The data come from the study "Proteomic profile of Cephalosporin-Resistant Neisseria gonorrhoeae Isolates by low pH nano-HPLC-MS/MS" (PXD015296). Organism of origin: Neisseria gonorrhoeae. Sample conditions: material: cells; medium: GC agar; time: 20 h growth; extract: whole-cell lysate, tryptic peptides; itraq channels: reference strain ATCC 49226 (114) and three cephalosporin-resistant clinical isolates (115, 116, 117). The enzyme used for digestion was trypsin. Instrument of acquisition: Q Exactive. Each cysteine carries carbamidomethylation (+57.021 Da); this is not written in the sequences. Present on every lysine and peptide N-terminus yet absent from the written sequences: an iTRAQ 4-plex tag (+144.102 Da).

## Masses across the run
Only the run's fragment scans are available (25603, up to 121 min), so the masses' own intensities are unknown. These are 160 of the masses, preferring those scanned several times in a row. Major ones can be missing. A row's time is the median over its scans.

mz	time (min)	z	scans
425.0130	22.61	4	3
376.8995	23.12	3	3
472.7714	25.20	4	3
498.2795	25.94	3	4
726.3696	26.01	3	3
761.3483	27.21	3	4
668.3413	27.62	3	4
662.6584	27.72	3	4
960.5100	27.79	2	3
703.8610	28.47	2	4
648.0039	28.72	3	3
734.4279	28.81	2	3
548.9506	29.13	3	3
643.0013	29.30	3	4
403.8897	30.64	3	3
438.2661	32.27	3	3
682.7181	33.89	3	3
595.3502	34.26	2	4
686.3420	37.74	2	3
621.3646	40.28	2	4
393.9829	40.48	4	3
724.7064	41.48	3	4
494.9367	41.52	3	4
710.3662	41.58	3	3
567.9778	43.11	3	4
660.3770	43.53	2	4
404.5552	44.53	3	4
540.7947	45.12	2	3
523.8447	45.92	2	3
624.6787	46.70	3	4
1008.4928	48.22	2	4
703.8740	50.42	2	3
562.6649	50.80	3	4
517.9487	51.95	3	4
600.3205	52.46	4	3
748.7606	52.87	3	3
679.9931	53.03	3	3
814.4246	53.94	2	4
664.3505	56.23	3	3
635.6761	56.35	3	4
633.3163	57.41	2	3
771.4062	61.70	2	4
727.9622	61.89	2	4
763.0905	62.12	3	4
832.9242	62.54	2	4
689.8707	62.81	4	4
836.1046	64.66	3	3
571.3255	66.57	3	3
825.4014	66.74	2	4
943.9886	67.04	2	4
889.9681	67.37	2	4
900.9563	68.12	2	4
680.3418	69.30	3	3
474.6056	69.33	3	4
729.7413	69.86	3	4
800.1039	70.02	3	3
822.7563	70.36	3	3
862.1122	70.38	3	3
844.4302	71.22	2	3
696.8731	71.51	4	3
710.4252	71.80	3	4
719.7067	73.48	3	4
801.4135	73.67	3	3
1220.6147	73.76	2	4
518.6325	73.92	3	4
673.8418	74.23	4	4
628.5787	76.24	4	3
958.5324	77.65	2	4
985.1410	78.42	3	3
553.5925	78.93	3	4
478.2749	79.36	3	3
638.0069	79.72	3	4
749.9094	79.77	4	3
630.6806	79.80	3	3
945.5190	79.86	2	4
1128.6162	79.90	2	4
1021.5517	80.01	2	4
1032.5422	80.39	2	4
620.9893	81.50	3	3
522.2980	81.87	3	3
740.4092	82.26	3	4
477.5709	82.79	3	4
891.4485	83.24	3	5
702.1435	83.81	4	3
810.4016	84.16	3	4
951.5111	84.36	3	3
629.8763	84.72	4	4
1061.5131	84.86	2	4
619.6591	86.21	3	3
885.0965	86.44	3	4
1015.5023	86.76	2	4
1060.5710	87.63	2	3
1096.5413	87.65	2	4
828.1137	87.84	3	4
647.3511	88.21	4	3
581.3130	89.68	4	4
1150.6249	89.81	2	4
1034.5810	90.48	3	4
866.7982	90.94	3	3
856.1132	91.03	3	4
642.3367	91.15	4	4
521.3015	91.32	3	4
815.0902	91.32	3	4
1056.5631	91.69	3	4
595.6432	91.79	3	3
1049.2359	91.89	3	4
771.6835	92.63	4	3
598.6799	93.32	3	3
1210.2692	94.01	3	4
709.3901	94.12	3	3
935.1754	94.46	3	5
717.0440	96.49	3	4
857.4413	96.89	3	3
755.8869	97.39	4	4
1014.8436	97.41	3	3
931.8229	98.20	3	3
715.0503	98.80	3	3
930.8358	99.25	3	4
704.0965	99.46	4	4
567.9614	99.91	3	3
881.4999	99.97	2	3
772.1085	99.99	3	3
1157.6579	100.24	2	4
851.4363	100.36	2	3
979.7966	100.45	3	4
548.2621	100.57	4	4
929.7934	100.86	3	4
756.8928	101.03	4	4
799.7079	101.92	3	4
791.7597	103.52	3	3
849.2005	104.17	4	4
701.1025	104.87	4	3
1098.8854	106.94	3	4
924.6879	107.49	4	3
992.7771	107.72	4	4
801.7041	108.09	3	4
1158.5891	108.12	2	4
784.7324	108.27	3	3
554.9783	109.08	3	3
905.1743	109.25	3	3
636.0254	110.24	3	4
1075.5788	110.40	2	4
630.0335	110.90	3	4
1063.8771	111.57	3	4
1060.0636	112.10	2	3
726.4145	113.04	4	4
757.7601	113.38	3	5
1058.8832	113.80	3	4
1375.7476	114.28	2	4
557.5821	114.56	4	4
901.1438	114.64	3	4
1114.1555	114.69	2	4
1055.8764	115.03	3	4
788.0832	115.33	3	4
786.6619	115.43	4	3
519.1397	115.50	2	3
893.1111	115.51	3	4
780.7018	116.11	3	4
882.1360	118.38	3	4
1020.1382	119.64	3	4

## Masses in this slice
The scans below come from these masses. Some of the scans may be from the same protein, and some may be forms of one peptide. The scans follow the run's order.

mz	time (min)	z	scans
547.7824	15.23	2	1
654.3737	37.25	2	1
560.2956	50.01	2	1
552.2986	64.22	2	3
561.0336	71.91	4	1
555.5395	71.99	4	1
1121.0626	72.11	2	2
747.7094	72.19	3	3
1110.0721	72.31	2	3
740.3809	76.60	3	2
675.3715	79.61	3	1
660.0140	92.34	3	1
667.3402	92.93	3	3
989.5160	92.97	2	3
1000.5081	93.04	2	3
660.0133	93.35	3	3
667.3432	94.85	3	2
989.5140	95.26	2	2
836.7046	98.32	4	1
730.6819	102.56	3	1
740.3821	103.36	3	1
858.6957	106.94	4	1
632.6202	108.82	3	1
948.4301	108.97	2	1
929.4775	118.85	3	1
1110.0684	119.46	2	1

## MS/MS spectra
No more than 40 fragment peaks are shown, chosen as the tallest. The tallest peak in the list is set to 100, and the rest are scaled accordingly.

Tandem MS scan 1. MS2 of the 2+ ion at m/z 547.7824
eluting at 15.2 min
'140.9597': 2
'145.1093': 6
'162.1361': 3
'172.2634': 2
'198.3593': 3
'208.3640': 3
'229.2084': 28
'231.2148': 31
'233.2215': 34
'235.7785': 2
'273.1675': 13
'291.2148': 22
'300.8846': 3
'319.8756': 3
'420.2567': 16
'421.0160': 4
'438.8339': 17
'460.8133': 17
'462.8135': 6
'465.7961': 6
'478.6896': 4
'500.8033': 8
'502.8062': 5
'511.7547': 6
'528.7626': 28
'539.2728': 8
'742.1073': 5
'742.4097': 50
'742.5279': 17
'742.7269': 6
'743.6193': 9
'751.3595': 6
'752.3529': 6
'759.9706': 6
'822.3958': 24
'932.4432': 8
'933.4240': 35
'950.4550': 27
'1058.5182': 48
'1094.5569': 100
Matched peaks:
145.11,intact tag
273.17,b1
291.21,y1
420.26,y2
539.27,p-NH3 2+
751.36,y5
822.40,y6
1094.56,p
Call: QASDEEK (prob. 90%)
From: Elongation factor G (fusA, Q5F5S3)

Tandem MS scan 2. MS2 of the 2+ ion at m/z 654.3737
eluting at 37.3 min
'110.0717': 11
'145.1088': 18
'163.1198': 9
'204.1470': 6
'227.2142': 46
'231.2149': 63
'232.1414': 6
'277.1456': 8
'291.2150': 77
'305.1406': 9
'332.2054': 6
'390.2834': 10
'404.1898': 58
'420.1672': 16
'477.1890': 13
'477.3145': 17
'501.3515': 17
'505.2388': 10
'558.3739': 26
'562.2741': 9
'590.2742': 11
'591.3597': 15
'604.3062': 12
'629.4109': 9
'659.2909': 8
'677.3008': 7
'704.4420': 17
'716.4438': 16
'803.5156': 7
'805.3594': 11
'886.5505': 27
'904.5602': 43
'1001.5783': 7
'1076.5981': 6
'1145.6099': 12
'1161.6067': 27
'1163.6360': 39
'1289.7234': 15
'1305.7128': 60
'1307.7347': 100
Matched peaks:
145.11,intact tag
204.15,a1
232.14,b1
291.22,y1
390.28,y2
404.19,b3
477.31,y3
505.24,b4
591.36,y4
604.31,b5
704.44,y5
803.52,y6
886.55,y7-H2O
904.56,y7
1001.58,y8-H2O
1076.60,y9
1307.73,p
Call: SGDTVLNSVK (prob. 99%)
From: Elongation factor G (fusA, Q5F5S3)

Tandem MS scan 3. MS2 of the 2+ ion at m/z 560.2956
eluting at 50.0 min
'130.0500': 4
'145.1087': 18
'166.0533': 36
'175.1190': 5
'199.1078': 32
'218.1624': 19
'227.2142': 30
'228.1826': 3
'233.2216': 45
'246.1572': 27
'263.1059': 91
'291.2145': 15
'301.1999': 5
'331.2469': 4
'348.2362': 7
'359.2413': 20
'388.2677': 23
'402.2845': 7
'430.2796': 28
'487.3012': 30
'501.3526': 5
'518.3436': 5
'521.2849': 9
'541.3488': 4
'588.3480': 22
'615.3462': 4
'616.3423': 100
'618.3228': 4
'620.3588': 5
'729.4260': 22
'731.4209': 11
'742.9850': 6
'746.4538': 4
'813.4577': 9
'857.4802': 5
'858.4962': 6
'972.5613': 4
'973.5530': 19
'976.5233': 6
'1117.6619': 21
Matched peaks:
145.11,intact tag
166.05,y1
199.11,y2-CH4SO
218.16,a1
246.16,b1
263.11,y2
331.25,a2
359.24,b2
402.28,a3
430.28,b3
487.30,b4
588.35,a5
616.34,b5
729.43,b6
857.48,b7
Call: TLAGEIQPM[Oxidation] (prob. 99%)
From: Elongation factor G (fusA, Q5F5S3)

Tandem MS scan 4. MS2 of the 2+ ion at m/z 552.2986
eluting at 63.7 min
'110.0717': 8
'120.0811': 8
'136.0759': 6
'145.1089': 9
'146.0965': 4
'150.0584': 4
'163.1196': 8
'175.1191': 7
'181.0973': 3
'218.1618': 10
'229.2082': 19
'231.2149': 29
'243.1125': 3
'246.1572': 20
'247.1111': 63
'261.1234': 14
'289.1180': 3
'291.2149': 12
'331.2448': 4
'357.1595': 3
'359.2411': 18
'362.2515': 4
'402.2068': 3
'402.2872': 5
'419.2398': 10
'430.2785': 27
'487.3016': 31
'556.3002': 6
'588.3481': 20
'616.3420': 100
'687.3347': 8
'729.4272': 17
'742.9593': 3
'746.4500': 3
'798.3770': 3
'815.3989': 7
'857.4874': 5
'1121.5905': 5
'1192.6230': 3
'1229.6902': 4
Against scan 3, the neutral mass is about 15.99 Da lighter. Recurring here: scan 3's b1, b2, b3, b4, b5, b6 and b7. Shifted by that mass: scan 3's y1 to 150.06, y2 to 247.11.
Matched peaks:
145.11,intact tag
150.06,y1
218.16,a1
246.16,b1
247.11,y2
331.24,a2
357.16,y3-H2O
359.24,b2
402.29,a3
430.28,b3
487.30,b4
588.35,a5
616.34,b5
729.43,b6
857.49,b7
Call: TLAGEIQPM (prob. 99%)
From: Elongation factor G (fusA, Q5F5S3)

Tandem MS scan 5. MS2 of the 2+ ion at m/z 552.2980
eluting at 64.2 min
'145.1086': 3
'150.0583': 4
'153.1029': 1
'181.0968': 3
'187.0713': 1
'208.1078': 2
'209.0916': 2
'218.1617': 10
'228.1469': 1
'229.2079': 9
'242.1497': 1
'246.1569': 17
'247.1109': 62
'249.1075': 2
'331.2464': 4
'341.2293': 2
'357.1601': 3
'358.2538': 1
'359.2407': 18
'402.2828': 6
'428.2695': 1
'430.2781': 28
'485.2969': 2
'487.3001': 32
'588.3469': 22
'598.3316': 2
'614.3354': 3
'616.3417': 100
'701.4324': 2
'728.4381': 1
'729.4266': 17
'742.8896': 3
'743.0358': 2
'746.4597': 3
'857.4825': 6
Same precursor as scan 4. Recurring here: that scan's b2, b3, b4, b5, b6, b7, y1 and y2.
Matched peaks:
145.11,intact tag
150.06,y1
187.07,internal-GE
218.16,a1
242.15,internal-IQ
246.16,b1
247.11,y2
331.25,a2
341.23,b2-H2O
357.16,y3-H2O
359.24,b2
402.28,a3
430.28,b3
487.30,b4
588.35,a5
598.33,b5-H2O
616.34,b5
701.43,a6
729.43,b6
857.48,b7
Call: TLAGEIQPM (prob. 99%)
From: Elongation factor G (fusA, Q5F5S3)

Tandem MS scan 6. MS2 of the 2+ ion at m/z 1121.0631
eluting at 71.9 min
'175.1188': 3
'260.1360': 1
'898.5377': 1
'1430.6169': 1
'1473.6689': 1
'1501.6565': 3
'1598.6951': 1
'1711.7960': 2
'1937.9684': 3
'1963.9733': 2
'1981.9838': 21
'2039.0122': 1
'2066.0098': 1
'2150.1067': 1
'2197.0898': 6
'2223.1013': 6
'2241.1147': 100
Matched peaks:
175.12,y1
260.14,b1
898.54,y8
1430.62,b12
1473.67,a13
1501.66,b13
1598.70,b14
1711.80,b15
1937.97,b17
1963.97,y18-H2O
1981.98,y18
2241.11,p
Call: DVTTGETLCAESAPIILER, carrying a sodium ion in place of a proton (+21.982 Da) at an undetermined site (prob. 40%)
From: Elongation factor G (fusA, Q5F5S3), if the peptide is right

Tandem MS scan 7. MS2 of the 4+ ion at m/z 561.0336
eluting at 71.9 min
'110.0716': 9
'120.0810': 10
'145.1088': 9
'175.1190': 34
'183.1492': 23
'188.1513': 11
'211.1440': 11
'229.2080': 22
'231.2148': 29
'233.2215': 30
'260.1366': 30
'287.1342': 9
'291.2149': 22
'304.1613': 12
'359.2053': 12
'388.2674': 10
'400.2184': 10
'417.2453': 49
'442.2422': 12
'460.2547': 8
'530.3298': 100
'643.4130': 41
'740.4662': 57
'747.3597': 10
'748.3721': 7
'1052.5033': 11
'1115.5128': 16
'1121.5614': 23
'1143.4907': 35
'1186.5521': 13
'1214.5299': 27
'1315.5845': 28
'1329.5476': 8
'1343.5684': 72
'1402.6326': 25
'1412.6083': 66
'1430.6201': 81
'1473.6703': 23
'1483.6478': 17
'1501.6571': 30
Matched peaks: none
Call: none found

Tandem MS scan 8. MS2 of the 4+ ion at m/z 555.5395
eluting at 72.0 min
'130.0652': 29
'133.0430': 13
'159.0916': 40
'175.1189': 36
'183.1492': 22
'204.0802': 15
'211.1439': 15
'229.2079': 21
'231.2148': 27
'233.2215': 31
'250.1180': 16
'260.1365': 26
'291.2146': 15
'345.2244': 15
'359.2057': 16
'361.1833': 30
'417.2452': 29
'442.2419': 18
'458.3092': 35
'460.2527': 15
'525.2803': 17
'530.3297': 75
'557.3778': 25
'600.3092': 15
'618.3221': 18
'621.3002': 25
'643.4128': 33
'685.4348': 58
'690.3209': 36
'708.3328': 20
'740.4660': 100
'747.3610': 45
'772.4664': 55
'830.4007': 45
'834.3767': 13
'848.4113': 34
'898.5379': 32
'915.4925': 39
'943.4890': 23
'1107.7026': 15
Matched peaks:
133.04,imm. C(cam)
175.12,y1
183.15,internal-PI-CO
211.14,internal-PI
260.14,b1
359.21,b2
417.25,y3
442.24,b3-H2O
460.25,b3
530.33,y4
600.31,b5-H2O
618.32,b5
643.41,y5
740.47,y6
747.36,b6
830.40,b7-H2O
848.41,b7
898.54,y8
943.49,b8-H2O
Call: DVTTGETLCAESAPIILER (prob. 99%)
From: Elongation factor G (fusA, Q5F5S3)
Likely also present: SEPYSWSGAVLVAR/3 at m/z 555.96, with y3 345.22, b2 361.18, y4 458.31, y5 557.38, b4 621.30, y7 685.43, b5 708.33, y8 772.47

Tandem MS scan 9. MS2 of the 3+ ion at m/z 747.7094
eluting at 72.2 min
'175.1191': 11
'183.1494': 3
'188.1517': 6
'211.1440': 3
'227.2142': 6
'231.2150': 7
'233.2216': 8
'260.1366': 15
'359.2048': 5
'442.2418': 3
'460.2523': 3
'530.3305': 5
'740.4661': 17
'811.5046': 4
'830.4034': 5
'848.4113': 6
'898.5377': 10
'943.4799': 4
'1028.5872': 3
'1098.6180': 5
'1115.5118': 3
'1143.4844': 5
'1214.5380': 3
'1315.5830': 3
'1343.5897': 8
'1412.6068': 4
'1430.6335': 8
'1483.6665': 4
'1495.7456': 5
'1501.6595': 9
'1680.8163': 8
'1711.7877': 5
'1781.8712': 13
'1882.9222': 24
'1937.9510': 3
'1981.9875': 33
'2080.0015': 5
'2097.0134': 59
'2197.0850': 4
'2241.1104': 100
Compared with scan 8, this peptide measures about 21.98 Da heavier. Shared peaks include scan 8's b1, b2, b3, y1, y4, y6 and y8.
Matched peaks:
175.12,y1
183.15,internal-PI-CO
211.14,internal-PI
260.14,b1
359.20,b2
442.24,b3-H2O
460.25,b3
530.33,y4
740.47,y6
811.50,y7
898.54,y8
1098.62,y10
1214.54,b10
1343.59,b11
1412.61,b12-H2O
1430.63,b12
1501.66,b13
1680.82,y15
1711.79,b15
1781.87,y16
1882.92,y17
1937.95,b17
1981.99,y18
2241.11,p
Call: DVTTGETLCAESAPIILER with a sodium ion in place of a proton (+21.982 Da); the site is not settled (prob. 90%)
From: Elongation factor G (fusA, Q5F5S3)

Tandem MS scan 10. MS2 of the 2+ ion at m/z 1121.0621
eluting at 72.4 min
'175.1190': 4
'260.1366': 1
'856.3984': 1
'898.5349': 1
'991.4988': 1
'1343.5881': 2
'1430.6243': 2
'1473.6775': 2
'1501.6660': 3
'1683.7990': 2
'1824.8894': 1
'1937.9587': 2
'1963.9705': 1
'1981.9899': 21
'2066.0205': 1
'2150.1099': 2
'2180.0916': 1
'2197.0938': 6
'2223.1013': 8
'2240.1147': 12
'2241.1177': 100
Matched peaks:
175.12,y1
260.14,b1
898.53,y8
991.50,y18 2+
1343.59,b11
1430.62,b12
1501.67,b13
1824.89,b16
1937.96,b17
1963.97,y18-H2O
1981.99,y18
2241.12,p
Call: DVTTGETLCAESAPIILER plus a sodium ion in place of a proton (+21.982 Da), site not determined (prob. 40%)
From: Elongation factor G (fusA, Q5F5S3), if the peptide is right

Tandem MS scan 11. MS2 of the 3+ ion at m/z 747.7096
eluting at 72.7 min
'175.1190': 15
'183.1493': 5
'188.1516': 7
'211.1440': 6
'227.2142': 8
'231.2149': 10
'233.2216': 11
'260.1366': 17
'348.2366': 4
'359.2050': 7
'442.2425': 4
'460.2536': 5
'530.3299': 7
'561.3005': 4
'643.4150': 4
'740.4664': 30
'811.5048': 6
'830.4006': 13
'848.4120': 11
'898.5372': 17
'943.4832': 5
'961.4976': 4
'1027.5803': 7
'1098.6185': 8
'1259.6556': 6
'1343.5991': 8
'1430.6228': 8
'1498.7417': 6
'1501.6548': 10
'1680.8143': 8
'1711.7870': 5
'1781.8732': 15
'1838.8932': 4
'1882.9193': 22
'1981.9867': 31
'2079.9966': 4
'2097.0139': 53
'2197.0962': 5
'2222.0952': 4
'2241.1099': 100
The same precursor as scan 9. Shared peaks include scan 9's y6, y7, y8, y10, y15, y16, y17 and y18.
Matched peaks:
175.12,y1
183.15,internal-PI-CO
211.14,internal-PI
260.14,b1
359.21,b2
442.24,b3-H2O
460.25,b3
530.33,y4
561.30,b4
643.42,y5
740.47,y6
811.50,y7
898.54,y8
1027.58,y9
1098.62,y10
1343.60,b11
1430.62,b12
1501.65,b13
1680.81,y15
1711.79,b15
1781.87,y16
1882.92,y17
1981.99,y18
2241.11,p
Call: DVTTGETLCAESAPIILER and a sodium ion in place of a proton (+21.982 Da), position not fixed by the fragments (prob. 90%)
From: Elongation factor G (fusA, Q5F5S3)

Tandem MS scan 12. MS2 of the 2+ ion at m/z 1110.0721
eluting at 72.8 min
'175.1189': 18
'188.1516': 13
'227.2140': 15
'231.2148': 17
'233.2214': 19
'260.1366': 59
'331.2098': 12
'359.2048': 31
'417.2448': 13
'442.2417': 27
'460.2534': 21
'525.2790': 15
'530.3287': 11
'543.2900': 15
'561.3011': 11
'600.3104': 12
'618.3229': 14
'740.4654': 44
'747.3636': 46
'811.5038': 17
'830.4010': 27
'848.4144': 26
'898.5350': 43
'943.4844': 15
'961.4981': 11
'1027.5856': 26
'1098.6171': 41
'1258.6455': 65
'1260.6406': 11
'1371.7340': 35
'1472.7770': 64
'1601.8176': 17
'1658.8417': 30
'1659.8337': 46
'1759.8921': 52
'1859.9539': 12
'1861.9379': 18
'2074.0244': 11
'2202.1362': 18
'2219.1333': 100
Same neutral mass as scan 8, at another charge. Shared peaks include that scan's b5, b6, b7, y1, y3, y4, y6 and y8.
Matched peaks:
175.12,y1
260.14,b1
331.21,a2
359.20,b2
417.24,y3
442.24,b3-H2O
460.25,b3
530.33,y4
543.29,b4-H2O
561.30,b4
600.31,b5-H2O
618.32,b5
740.47,y6
747.36,b6
811.50,y7
830.40,b7-H2O
848.41,b7
898.54,y8
943.48,b8-H2O
961.50,b8
1027.59,y9
1098.62,y10
1258.65,y11
1371.73,y12
1472.78,y13
1601.82,y14
1658.84,y15
1659.83,y15 M+1
1759.89,y16
2219.13,p
Call: DVTTGETLCAESAPIILER (prob. 99%)
From: Elongation factor G (fusA, Q5F5S3)

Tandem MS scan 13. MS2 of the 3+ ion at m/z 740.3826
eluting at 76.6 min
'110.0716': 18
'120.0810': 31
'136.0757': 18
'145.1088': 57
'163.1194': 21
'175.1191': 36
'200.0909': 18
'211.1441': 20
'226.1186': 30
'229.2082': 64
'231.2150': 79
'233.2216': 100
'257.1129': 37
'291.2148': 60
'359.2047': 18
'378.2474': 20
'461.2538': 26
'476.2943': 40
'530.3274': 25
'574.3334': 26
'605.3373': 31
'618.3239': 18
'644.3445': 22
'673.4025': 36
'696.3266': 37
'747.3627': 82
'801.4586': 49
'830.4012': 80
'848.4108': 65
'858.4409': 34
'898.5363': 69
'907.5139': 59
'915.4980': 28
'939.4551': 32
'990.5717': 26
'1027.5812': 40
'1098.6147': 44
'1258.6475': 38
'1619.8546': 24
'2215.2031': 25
The same neutral mass as scan 8, at another charge, but 5 min later. The peaks in common include scan 8's b2, b5, b6, b7, y1, y4 and y8.
Matched peaks:
145.11,intact tag
175.12,y1
359.20,b2
530.33,y4
618.32,b5
747.36,b6
830.40,b7-H2O
848.41,b7
898.54,y8
1027.58,y9
1098.61,y10
1258.65,y11
Call: DVTTGETLCAESAPIILER (prob. 99%)
From: Elongation factor G (fusA, Q5F5S3)

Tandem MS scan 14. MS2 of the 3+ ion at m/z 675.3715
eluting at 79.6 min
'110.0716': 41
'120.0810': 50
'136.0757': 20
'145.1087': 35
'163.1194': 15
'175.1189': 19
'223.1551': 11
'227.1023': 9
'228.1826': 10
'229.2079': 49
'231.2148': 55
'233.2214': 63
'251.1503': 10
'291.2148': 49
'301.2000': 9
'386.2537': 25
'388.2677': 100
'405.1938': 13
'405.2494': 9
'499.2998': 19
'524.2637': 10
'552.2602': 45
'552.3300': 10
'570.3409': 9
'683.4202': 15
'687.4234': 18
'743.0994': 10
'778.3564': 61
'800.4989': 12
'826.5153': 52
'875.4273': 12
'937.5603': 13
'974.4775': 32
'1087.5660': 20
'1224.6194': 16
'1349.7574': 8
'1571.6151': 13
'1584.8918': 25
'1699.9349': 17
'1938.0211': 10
Matched peaks:
110.07,imm. H
120.08,imm. F
145.11,intact tag
223.16,internal-IH-CO
227.10,internal-PE
251.15,internal-IH
291.21,y1
388.27,y2
405.19,b2
499.30,y3-H2O
524.26,a3
552.26,b3
778.36,b5
800.50,y6
937.56,y7
974.48,b7
1087.57,b8
1224.62,b9
Call: MEFPEPVIHIAVEPK (prob. 90%)
From: Elongation factor G (fusA, Q5F5S3)

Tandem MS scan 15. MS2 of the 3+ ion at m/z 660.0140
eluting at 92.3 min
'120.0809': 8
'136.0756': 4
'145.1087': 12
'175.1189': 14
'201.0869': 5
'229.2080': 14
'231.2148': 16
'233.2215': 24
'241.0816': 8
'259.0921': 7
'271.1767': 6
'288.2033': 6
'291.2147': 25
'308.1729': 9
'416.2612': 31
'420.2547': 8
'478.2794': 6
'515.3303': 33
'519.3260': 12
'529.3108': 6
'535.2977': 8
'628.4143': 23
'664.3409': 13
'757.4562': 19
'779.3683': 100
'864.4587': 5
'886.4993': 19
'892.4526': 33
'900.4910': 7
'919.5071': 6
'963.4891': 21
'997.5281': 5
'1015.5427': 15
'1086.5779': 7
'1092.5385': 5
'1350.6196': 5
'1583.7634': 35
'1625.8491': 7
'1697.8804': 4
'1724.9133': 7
Matched peaks:
136.08,imm. Y
145.11,intact tag
175.12,y1
201.09,internal-AE
241.08,internal-EE-H2O
259.09,internal-EE
271.18,y2-NH3
288.20,y2
308.17,b1
416.26,y4
478.28,b3
515.33,y5
535.30,b4
628.41,y6
664.34,b5
757.46,y7
779.37,b6
864.46,a7
886.50,y8
892.45,b7
963.49,b8
997.53,y9-H2O
1015.54,y9
1086.58,y10
1092.54,b9
1350.62,b11
Call: YLGGEDLAEEEIVGALR (prob. 99%)
From: Elongation factor G (fusA, Q5F5S3)

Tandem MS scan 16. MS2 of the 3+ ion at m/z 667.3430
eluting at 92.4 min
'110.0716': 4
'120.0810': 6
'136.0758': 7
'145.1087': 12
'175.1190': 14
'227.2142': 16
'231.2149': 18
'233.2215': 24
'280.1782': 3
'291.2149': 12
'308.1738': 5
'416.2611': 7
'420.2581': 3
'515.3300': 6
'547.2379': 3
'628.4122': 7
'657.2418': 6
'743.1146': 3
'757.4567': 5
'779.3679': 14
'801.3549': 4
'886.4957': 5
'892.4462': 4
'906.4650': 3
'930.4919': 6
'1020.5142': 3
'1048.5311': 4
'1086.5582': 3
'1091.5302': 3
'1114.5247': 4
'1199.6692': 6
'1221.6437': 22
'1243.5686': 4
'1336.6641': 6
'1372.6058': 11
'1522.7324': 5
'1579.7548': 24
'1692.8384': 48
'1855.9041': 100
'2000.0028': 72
Relative to scan 15, the neutral mass is about 21.99 Da heavier. Shared peaks include scan 15's b1, y1, y4, y5, y6, y7, y8 and y10. Moved by the same mass: scan 15's b6 to 801.35, b9 to 1114.52, b11 to 1372.61.
Matched peaks:
136.08,imm. Y
145.11,intact tag
175.12,y1
280.18,a1
308.17,b1
416.26,y4
515.33,y5
628.41,y6
757.46,y7
801.35,b6
886.50,y8
1086.56,y10
1114.52,b9
1199.67,y11
1243.57,b10
1336.66,y12
1372.61,b11
1522.73,y14
1579.75,y15
1692.84,y16
2000.00,p
Call: YLGGEDLAEEEIVGALR and a sodium ion in place of a proton (+21.982 Da), position not fixed by the fragments (prob. 90%)
From: Elongation factor G (fusA, Q5F5S3)

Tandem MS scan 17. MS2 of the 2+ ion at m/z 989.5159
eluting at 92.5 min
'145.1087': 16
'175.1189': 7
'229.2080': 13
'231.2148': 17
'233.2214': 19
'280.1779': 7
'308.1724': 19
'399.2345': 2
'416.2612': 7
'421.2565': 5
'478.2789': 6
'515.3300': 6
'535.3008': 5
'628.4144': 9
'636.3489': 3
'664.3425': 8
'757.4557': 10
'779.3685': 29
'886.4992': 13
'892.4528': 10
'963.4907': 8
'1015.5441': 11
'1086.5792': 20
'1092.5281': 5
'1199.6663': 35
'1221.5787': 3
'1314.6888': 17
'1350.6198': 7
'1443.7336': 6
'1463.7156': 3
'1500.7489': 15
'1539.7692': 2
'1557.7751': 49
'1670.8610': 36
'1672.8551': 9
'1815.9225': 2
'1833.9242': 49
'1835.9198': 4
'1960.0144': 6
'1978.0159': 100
Same neutral mass as scan 15, in a different charge state and at about the same time. Shared peaks include that scan's y1, y4, y5, y6, y7, y8, y9 and y10.
Matched peaks:
145.11,intact tag
175.12,y1
280.18,a1
308.17,b1
399.23,y4-NH3
416.26,y4
421.26,b2
478.28,b3
515.33,y5
535.30,b4
628.41,y6
636.35,a5
664.34,b5
757.46,y7
779.37,b6
886.50,y8
892.45,b7
963.49,b8
1015.54,y9
1086.58,y10
1092.53,b9
1199.67,y11
1221.58,b10
1314.69,y12
1350.62,b11
1443.73,y13
1500.75,y14
1539.77,y15-H2O
1557.78,y15
1670.86,y16
1978.02,p
Call: YLGGEDLAEEEIVGALR (prob. 99%)
From: Elongation factor G (fusA, Q5F5S3)

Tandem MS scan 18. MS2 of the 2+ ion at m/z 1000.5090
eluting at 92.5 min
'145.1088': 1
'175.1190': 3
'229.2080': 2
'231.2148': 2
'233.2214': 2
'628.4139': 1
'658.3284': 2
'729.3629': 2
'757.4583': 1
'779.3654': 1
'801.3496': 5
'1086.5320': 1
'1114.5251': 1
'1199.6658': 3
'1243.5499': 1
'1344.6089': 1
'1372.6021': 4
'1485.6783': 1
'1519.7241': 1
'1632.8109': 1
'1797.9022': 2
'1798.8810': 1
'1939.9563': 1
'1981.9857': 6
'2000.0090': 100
Matched peaks:
145.11,intact tag
175.12,y1
628.41,y6
757.46,y7
801.35,b6
1114.53,b9
1199.67,y11
1243.55,b10
1344.61,a11
1372.60,b11
1485.68,b12
2000.01,p
Call: YLGGEDLAEEEIVGALR + a sodium ion in place of a proton (+21.982 Da) (site open) (prob. 40%)
From: Elongation factor G (fusA, Q5F5S3), if the peptide is right

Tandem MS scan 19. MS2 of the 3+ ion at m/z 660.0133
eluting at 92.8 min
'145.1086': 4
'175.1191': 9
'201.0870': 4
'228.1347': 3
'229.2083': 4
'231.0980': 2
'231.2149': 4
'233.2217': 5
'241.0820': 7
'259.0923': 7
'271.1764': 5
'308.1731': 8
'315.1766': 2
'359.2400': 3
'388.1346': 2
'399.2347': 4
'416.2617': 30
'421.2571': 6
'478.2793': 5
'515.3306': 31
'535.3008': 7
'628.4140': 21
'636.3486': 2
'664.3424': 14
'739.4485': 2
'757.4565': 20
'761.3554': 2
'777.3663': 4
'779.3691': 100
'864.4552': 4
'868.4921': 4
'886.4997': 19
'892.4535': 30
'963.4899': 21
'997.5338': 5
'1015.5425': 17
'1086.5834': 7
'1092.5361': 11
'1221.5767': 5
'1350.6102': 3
The same neutral mass as scan 17, at another charge and at about the same time. Shared peaks include that scan's y1, y4, y5, y6, y7, y8, y9 and y10.
Matched peaks:
145.11,intact tag
175.12,y1
201.09,internal-AE
228.13,internal-LGG
231.10,internal-EE-CO
241.08,internal-EE-H2O
259.09,internal-EE
271.18,y2-NH3
308.17,b1
359.24,y3
388.13,internal-EEE
399.23,y4-NH3
416.26,y4
421.26,b2
478.28,b3
515.33,y5
535.30,b4
628.41,y6
636.35,a5
664.34,b5
739.45,y7-H2O
757.46,y7
761.36,b6-H2O
779.37,b6
864.46,a7
868.49,y8-H2O
886.50,y8
892.45,b7
963.49,b8
997.53,y9-H2O
1015.54,y9
1086.58,y10
1092.54,b9
1221.58,b10
1350.61,b11
Call: YLGGEDLAEEEIVGALR (prob. 99%)
From: Elongation factor G (fusA, Q5F5S3)

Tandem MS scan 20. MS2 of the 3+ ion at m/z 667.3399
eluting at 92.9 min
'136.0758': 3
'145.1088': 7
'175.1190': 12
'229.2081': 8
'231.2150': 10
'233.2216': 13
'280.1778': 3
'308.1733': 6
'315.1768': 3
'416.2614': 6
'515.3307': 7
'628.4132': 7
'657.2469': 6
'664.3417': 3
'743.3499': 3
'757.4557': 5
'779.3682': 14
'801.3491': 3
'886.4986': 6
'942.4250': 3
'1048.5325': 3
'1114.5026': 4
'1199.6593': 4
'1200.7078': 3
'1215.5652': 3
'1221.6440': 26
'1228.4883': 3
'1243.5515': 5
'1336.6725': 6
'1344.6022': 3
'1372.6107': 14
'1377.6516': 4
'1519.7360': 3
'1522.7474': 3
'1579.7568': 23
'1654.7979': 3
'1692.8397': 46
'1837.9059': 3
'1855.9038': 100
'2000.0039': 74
Same precursor as scan 16. A modification may sit on another residue here, which would move the fragments between the two sites. Shared peaks include that scan's y5, y6, y7, y8, y12, y14, y15 and y16.
Matched peaks:
136.08,imm. Y
145.11,intact tag
175.12,y1
280.18,a1
308.17,b1
416.26,y4
515.33,y5
628.41,y6
664.34,b5
757.46,y7
779.37,b6
886.50,y8
1215.57,a10
1221.64,y11
1243.55,b10
1336.67,y12
1344.60,a11
1372.61,b11
1522.75,y14
1579.76,y15
1692.84,y16
2000.00,p
Call: YLGGEDLAEEEIVGALR with a sodium ion in place of a proton (+21.982 Da) (unlocalised) (prob. 90%)
From: Elongation factor G (fusA, Q5F5S3)

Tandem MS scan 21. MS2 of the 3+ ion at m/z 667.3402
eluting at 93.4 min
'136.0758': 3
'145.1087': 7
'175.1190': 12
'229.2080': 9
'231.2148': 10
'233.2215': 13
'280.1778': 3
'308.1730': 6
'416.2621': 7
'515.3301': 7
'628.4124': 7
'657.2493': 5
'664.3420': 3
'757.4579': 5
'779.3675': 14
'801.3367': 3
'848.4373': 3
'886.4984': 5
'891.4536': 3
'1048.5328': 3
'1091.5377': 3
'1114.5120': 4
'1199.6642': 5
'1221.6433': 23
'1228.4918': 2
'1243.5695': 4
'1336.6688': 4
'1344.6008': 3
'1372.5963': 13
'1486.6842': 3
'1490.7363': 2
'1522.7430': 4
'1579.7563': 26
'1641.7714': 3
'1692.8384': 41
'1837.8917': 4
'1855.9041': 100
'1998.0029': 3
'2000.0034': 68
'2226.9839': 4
Same precursor as scan 20. A modification may sit on another residue here, which would move the fragments between the two sites. Shared peaks include that scan's y5, y6, y7, y8, y12, y14, y15 and y16.
Matched peaks:
136.08,imm. Y
145.11,intact tag
175.12,y1
280.18,a1
308.17,b1
416.26,y4
515.33,y5
628.41,y6
664.34,b5
757.46,y7
886.50,y8
1114.51,b9
1199.66,y11
1243.57,b10
1336.67,y12
1344.60,a11
1372.60,b11
1522.74,y14
1579.76,y15
1641.77,b14
1692.84,y16
2000.00,p
Call: YLGGEDLAEEEIVGALR + a sodium ion in place of a proton (+21.982 Da) (site open) (prob. 90%)
From: Elongation factor G (fusA, Q5F5S3)

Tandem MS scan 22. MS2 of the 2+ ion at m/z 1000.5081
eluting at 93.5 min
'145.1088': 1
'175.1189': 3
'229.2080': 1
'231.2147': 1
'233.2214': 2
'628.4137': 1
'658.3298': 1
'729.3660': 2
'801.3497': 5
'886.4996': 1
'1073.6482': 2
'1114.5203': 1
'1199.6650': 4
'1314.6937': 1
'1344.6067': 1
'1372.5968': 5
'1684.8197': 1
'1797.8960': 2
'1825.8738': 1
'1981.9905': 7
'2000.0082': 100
Matched peaks:
145.11,intact tag
175.12,y1
628.41,y6
801.35,b6
886.50,y8
1114.52,b9
1199.67,y11
1314.69,y12
1344.61,a11
1372.60,b11
1797.90,a16
1825.87,b16
2000.01,p
Call: YLGGEDLAEEEIVGALR and a sodium ion in place of a proton (+21.982 Da), position not fixed by the fragments (prob. 40%)
From: Elongation factor G (fusA, Q5F5S3), if the peptide is right

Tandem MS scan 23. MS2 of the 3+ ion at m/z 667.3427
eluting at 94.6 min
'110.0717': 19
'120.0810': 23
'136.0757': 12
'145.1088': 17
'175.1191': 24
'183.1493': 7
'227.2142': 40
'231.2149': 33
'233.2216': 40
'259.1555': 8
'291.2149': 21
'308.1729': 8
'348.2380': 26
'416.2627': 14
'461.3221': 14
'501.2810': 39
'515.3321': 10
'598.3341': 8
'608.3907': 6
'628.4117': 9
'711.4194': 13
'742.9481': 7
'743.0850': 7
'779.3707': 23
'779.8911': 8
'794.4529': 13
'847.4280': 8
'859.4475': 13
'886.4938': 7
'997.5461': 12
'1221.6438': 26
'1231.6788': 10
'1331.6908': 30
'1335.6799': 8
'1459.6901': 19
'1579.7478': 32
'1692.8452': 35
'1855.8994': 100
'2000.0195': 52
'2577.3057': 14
The same precursor as scan 16, but 2 min later. A modification may sit on another residue here, which would move the fragments between the two sites. Shared peaks include scan 16's b1, y1, y4, y5, y6, y8, y15 and y16.
Matched peaks:
136.08,imm. Y
145.11,intact tag
175.12,y1
308.17,b1
416.26,y4
515.33,y5
628.41,y6
779.37,b6
886.49,y8
1221.64,y11
1579.75,y15
1692.85,y16
2000.02,p
Call: YLGGEDLAEEEIVGALR and a sodium ion in place of a proton (+21.982 Da), position not fixed by the fragments (prob. 90%)
From: Elongation factor G (fusA, Q5F5S3)

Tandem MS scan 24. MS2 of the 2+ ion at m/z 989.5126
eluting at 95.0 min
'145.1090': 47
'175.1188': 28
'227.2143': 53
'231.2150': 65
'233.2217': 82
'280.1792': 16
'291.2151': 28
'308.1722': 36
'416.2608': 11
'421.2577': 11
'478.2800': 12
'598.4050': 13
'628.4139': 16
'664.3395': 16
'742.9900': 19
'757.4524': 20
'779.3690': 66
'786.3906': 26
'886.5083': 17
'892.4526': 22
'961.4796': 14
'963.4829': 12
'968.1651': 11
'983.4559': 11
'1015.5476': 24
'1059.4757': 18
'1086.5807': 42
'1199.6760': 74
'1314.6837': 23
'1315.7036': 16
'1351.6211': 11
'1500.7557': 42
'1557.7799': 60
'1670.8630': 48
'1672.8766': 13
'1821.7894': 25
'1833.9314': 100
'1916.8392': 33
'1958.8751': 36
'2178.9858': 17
The same precursor as scan 17, but 3 min later. Recurring here: scan 17's y8, y9, y10, y11, y12, y14, y15 and y16.
Matched peaks:
145.11,intact tag
175.12,y1
280.18,a1
308.17,b1
416.26,y4
421.26,b2
478.28,b3
628.41,y6
664.34,b5
757.45,y7
779.37,b6
886.51,y8
892.45,b7
963.48,b8
1015.55,y9
1086.58,y10
1199.68,y11
1314.68,y12
1500.76,y14
1557.78,y15
1670.86,y16
Call: YLGGEDLAEEEIVGALR (prob. 99%)
From: Elongation factor G (fusA, Q5F5S3)

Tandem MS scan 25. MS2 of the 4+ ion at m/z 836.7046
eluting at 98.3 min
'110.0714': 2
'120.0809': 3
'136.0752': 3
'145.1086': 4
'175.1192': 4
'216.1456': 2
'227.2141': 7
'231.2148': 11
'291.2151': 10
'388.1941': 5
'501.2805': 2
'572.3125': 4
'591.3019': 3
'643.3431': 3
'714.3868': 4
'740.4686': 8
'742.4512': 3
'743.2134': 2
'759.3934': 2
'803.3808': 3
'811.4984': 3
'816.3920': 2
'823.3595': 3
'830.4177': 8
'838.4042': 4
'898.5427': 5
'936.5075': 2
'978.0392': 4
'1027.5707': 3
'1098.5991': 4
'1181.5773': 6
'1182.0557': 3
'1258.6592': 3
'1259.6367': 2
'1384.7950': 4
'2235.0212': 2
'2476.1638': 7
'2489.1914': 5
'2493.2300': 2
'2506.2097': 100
Against scan 12, this peptide measures about 1124.66 Da heavier. Shared peaks include that scan's y1, y6, y7, y8, y9, y10 and y11. Moved by the same mass: scan 12's b1 to 1384.80 (b12 here).
Matched peaks:
145.11,intact tag
175.12,y1
216.15,b1
388.19,b3
501.28,b4
572.31,b5
643.34,b6
714.39,b7
740.47,y6
742.45,b13 2+
811.50,y7
898.54,y8
936.51,b17 2+
978.04,b18-H2O 2+
1027.57,y9
1098.60,y10
1258.66,y11
1384.80,b12
Call: AGDIAAAIGLKDVTTGETLCAESAPIILER (prob. 99%)
From: Elongation factor G (fusA, Q5F5S3)

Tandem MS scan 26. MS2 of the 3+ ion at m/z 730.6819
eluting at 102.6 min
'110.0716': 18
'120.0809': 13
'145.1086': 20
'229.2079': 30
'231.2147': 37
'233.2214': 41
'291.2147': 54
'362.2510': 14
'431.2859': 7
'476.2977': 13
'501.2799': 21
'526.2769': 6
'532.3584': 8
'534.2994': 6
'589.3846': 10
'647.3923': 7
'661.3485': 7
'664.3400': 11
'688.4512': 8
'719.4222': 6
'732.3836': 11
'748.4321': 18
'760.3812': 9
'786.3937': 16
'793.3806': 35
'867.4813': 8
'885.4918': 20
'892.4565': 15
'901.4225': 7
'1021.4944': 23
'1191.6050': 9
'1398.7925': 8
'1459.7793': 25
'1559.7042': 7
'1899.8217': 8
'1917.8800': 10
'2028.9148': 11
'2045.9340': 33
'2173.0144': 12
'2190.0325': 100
Matched peaks: none
Call: not identified

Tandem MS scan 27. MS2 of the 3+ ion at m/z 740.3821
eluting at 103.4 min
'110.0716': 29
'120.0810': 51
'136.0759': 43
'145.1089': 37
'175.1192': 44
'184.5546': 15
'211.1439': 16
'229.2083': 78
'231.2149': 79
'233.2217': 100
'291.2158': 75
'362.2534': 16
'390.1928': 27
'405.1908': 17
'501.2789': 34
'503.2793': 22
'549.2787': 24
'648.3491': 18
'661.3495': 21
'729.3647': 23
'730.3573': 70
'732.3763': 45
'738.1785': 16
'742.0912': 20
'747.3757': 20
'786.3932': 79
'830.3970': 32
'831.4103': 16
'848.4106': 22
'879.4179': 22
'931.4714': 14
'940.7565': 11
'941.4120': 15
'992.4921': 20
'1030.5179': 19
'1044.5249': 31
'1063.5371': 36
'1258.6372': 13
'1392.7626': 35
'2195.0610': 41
Same precursor as scan 13, but 27 min later. Recurring here: scan 13's b6, b7, y1 and y11.
Matched peaks:
145.11,intact tag
175.12,y1
729.36,b6-H2O
747.38,b6
830.40,b7-H2O
848.41,b7
1258.64,y11
Call: DVTTGETLCAESAPIILER (prob. 60%)
From: Elongation factor G (fusA, Q5F5S3), if the peptide is right

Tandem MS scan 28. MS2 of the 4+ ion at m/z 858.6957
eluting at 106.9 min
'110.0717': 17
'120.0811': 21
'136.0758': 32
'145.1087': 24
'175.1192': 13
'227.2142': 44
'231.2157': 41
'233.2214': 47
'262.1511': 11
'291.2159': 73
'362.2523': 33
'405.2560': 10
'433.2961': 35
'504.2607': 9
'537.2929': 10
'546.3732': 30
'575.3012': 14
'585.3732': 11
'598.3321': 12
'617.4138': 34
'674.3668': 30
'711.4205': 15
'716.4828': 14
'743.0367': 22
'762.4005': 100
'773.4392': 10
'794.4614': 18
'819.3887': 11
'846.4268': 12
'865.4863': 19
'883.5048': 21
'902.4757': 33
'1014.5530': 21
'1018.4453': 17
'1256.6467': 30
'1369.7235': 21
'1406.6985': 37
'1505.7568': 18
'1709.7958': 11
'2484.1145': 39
Matched peaks:
145.11,intact tag
175.12,y1
262.15,y2
504.26,b3
575.30,b4
674.37,b5
773.44,b6
902.48,b7
1018.45,y9
1256.65,y24-H2O 2+
1709.80,y16
Call: MLDAVVELLPAPTDIPPVQGVNPNTEEADSR (prob. 90%)
From: Elongation factor G (fusA, Q5F5S3)
Likely also present: LPENLTAMQNIAIFM[Oxidation]DNPDEGEIVALAAK/4 at m/z 858.95, with y1 291.22, y2 362.25, y4 546.37, b4 598.33, y5 617.41, b5 711.42, y6 716.48, b7 883.50, b11 1369.72

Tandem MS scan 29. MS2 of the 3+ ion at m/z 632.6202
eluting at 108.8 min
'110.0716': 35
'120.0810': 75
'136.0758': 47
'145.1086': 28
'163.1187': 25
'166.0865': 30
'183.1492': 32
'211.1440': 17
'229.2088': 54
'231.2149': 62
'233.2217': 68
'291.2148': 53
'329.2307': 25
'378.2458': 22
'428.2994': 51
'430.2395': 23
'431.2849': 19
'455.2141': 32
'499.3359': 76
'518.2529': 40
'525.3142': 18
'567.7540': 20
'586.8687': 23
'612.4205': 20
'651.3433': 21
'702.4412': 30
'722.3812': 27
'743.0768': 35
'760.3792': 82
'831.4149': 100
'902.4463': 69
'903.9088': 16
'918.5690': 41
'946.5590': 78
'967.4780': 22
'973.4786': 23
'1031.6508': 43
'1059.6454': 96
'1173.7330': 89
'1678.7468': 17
Matched peaks:
145.11,intact tag
518.25,b3
760.38,b5
831.41,b6
902.45,b7
973.48,b8
Call: QNMIEAAAEASEELMD (prob. 70%)
From: Elongation factor G (fusA, Q5F5S3), if the peptide is right

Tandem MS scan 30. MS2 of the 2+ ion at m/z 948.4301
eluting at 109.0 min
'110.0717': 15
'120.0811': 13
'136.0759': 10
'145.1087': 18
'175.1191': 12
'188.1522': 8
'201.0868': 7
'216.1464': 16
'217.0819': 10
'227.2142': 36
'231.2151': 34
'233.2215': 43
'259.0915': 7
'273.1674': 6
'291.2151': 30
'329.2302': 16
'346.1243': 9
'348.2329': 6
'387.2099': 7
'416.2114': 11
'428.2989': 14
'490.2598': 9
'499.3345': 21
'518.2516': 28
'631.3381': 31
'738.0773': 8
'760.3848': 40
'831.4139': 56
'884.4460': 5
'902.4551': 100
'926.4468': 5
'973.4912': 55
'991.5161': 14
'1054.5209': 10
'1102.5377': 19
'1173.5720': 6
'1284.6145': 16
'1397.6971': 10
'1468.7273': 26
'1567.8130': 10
Matched peaks:
145.11,intact tag
201.09,internal-EA
217.08,internal-SE
259.09,internal-EE
273.17,b1
346.12,internal-SEE
387.21,b2
490.26,a3
518.25,b3
631.34,b4
760.38,b5
831.41,b6
884.45,b7-H2O
902.46,b7
973.49,b8
1102.54,b9
1173.57,b10
Call: QNMIEAAAEASEELMD (prob. 99%)
From: Elongation factor G (fusA, Q5F5S3)

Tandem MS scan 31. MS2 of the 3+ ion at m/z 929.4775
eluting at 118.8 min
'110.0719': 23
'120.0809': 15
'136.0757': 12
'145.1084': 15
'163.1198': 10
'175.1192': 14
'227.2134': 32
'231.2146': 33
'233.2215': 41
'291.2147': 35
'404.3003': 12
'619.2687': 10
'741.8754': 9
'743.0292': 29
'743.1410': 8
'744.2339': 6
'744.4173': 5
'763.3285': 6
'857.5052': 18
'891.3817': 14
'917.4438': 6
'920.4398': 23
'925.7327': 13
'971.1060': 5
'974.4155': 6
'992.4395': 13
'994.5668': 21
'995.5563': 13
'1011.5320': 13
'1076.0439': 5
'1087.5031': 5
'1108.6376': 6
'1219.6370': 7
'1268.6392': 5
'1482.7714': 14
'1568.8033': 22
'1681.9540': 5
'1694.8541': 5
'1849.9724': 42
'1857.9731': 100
Matched peaks:
110.07,imm. H
145.11,intact tag
175.12,y1
619.27,b4
744.42,y6
763.33,b6
857.51,y7
891.38,b7
974.42,b8-H2O
992.44,b8
994.57,y8
1076.04,y20-NH3 2+
1087.50,b9-H2O
1568.80,y14
Call: TDEESGQTIISGMGELHLEIIVDR (prob. 90%)
From: Elongation factor G (fusA, Q5F5S3)

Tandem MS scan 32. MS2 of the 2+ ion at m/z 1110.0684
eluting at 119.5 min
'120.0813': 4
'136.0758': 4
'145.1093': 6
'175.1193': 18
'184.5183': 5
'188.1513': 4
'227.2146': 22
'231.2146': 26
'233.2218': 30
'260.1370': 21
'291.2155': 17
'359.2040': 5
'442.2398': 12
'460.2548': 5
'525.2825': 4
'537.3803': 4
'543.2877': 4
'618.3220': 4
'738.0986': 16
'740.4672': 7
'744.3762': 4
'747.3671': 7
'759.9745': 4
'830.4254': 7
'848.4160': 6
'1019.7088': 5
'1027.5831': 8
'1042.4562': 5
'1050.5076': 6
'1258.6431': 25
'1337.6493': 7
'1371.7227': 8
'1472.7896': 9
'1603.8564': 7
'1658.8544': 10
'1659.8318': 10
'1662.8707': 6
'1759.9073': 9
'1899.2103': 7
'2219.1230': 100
Same neutral mass as scan 13, at another charge, but 43 min later. Shared peaks include scan 13's b2, b5, b6, b7, y1, y9 and y11.
Matched peaks:
145.11,intact tag
175.12,y1
260.14,b1
359.20,b2
442.24,b3-H2O
460.25,b3
543.29,b4-H2O
618.32,b5
740.47,y6
747.37,b6
848.42,b7
1027.58,y9
1258.64,y11
1371.72,y12
1472.79,y13
1658.85,y15
1759.91,y16
Call: DVTTGETLCAESAPIILER (prob. 99%)
From: Elongation factor G (fusA, Q5F5S3)

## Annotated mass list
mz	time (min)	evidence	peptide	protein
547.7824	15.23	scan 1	QASDEEK	fusA
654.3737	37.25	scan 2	SGDTVLNSVK	fusA
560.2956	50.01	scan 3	TLAGEIQPM[Oxidation]	fusA
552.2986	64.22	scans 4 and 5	TLAGEIQPM	fusA
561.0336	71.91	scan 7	unknown	-
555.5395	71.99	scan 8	DVTTGETLCAESAPIILER	fusA
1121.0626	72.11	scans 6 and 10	DVTTGETLCAESAPIILER with a sodium ion in place of a proton (+21.982 Da); the site is not settled (only a guess)	fusA, if the peptide is right
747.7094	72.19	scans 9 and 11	DVTTGETLCAESAPIILER, carrying a sodium ion in place of a proton (+21.982 Da) at an undetermined site	fusA
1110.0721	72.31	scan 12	DVTTGETLCAESAPIILER	fusA
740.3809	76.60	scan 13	DVTTGETLCAESAPIILER	fusA
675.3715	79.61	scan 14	MEFPEPVIHIAVEPK	fusA
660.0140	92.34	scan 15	YLGGEDLAEEEIVGALR	fusA
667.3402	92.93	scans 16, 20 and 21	YLGGEDLAEEEIVGALR plus a sodium ion in place of a proton (+21.982 Da), site not determined	fusA
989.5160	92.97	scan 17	YLGGEDLAEEEIVGALR	fusA
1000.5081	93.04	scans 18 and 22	YLGGEDLAEEEIVGALR + a sodium ion in place of a proton (+21.982 Da) (site open) (only a guess)	fusA, if the peptide is right
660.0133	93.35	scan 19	YLGGEDLAEEEIVGALR	fusA
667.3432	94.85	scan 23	YLGGEDLAEEEIVGALR + a sodium ion in place of a proton (+21.982 Da) (site open)	fusA
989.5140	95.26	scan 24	YLGGEDLAEEEIVGALR	fusA
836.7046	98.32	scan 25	AGDIAAAIGLKDVTTGETLCAESAPIILER	fusA
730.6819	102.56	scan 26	unknown	-
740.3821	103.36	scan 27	DVTTGETLCAESAPIILER (uncertain)	fusA, if the peptide is right
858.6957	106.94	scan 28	MLDAVVELLPAPTDIPPVQGVNPNTEEADSR	fusA
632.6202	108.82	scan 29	QNMIEAAAEASEELMD (uncertain)	fusA, if the peptide is right
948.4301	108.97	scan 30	QNMIEAAAEASEELMD	fusA
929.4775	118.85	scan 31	TDEESGQTIISGMGELHLEIIVDR	fusA
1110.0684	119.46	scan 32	DVTTGETLCAESAPIILER	fusA

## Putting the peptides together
- Scans 1, 2, 3, 4, 5, 8, 9, 11, 12, 13, 14, 15, 16, 17, 19, 20, 21, 23, 24, 25, 28, 30, 31 and 32: 10 peptides of Elongation factor G (fusA, Q5F5S3). These scans cover residues 220-235, 237-253, 256-264, 278-315, 344-353, 378-422 and 448-471 of its 701 residues. Scans 6, 10, 18, 22, 27 and 29 may belong here too.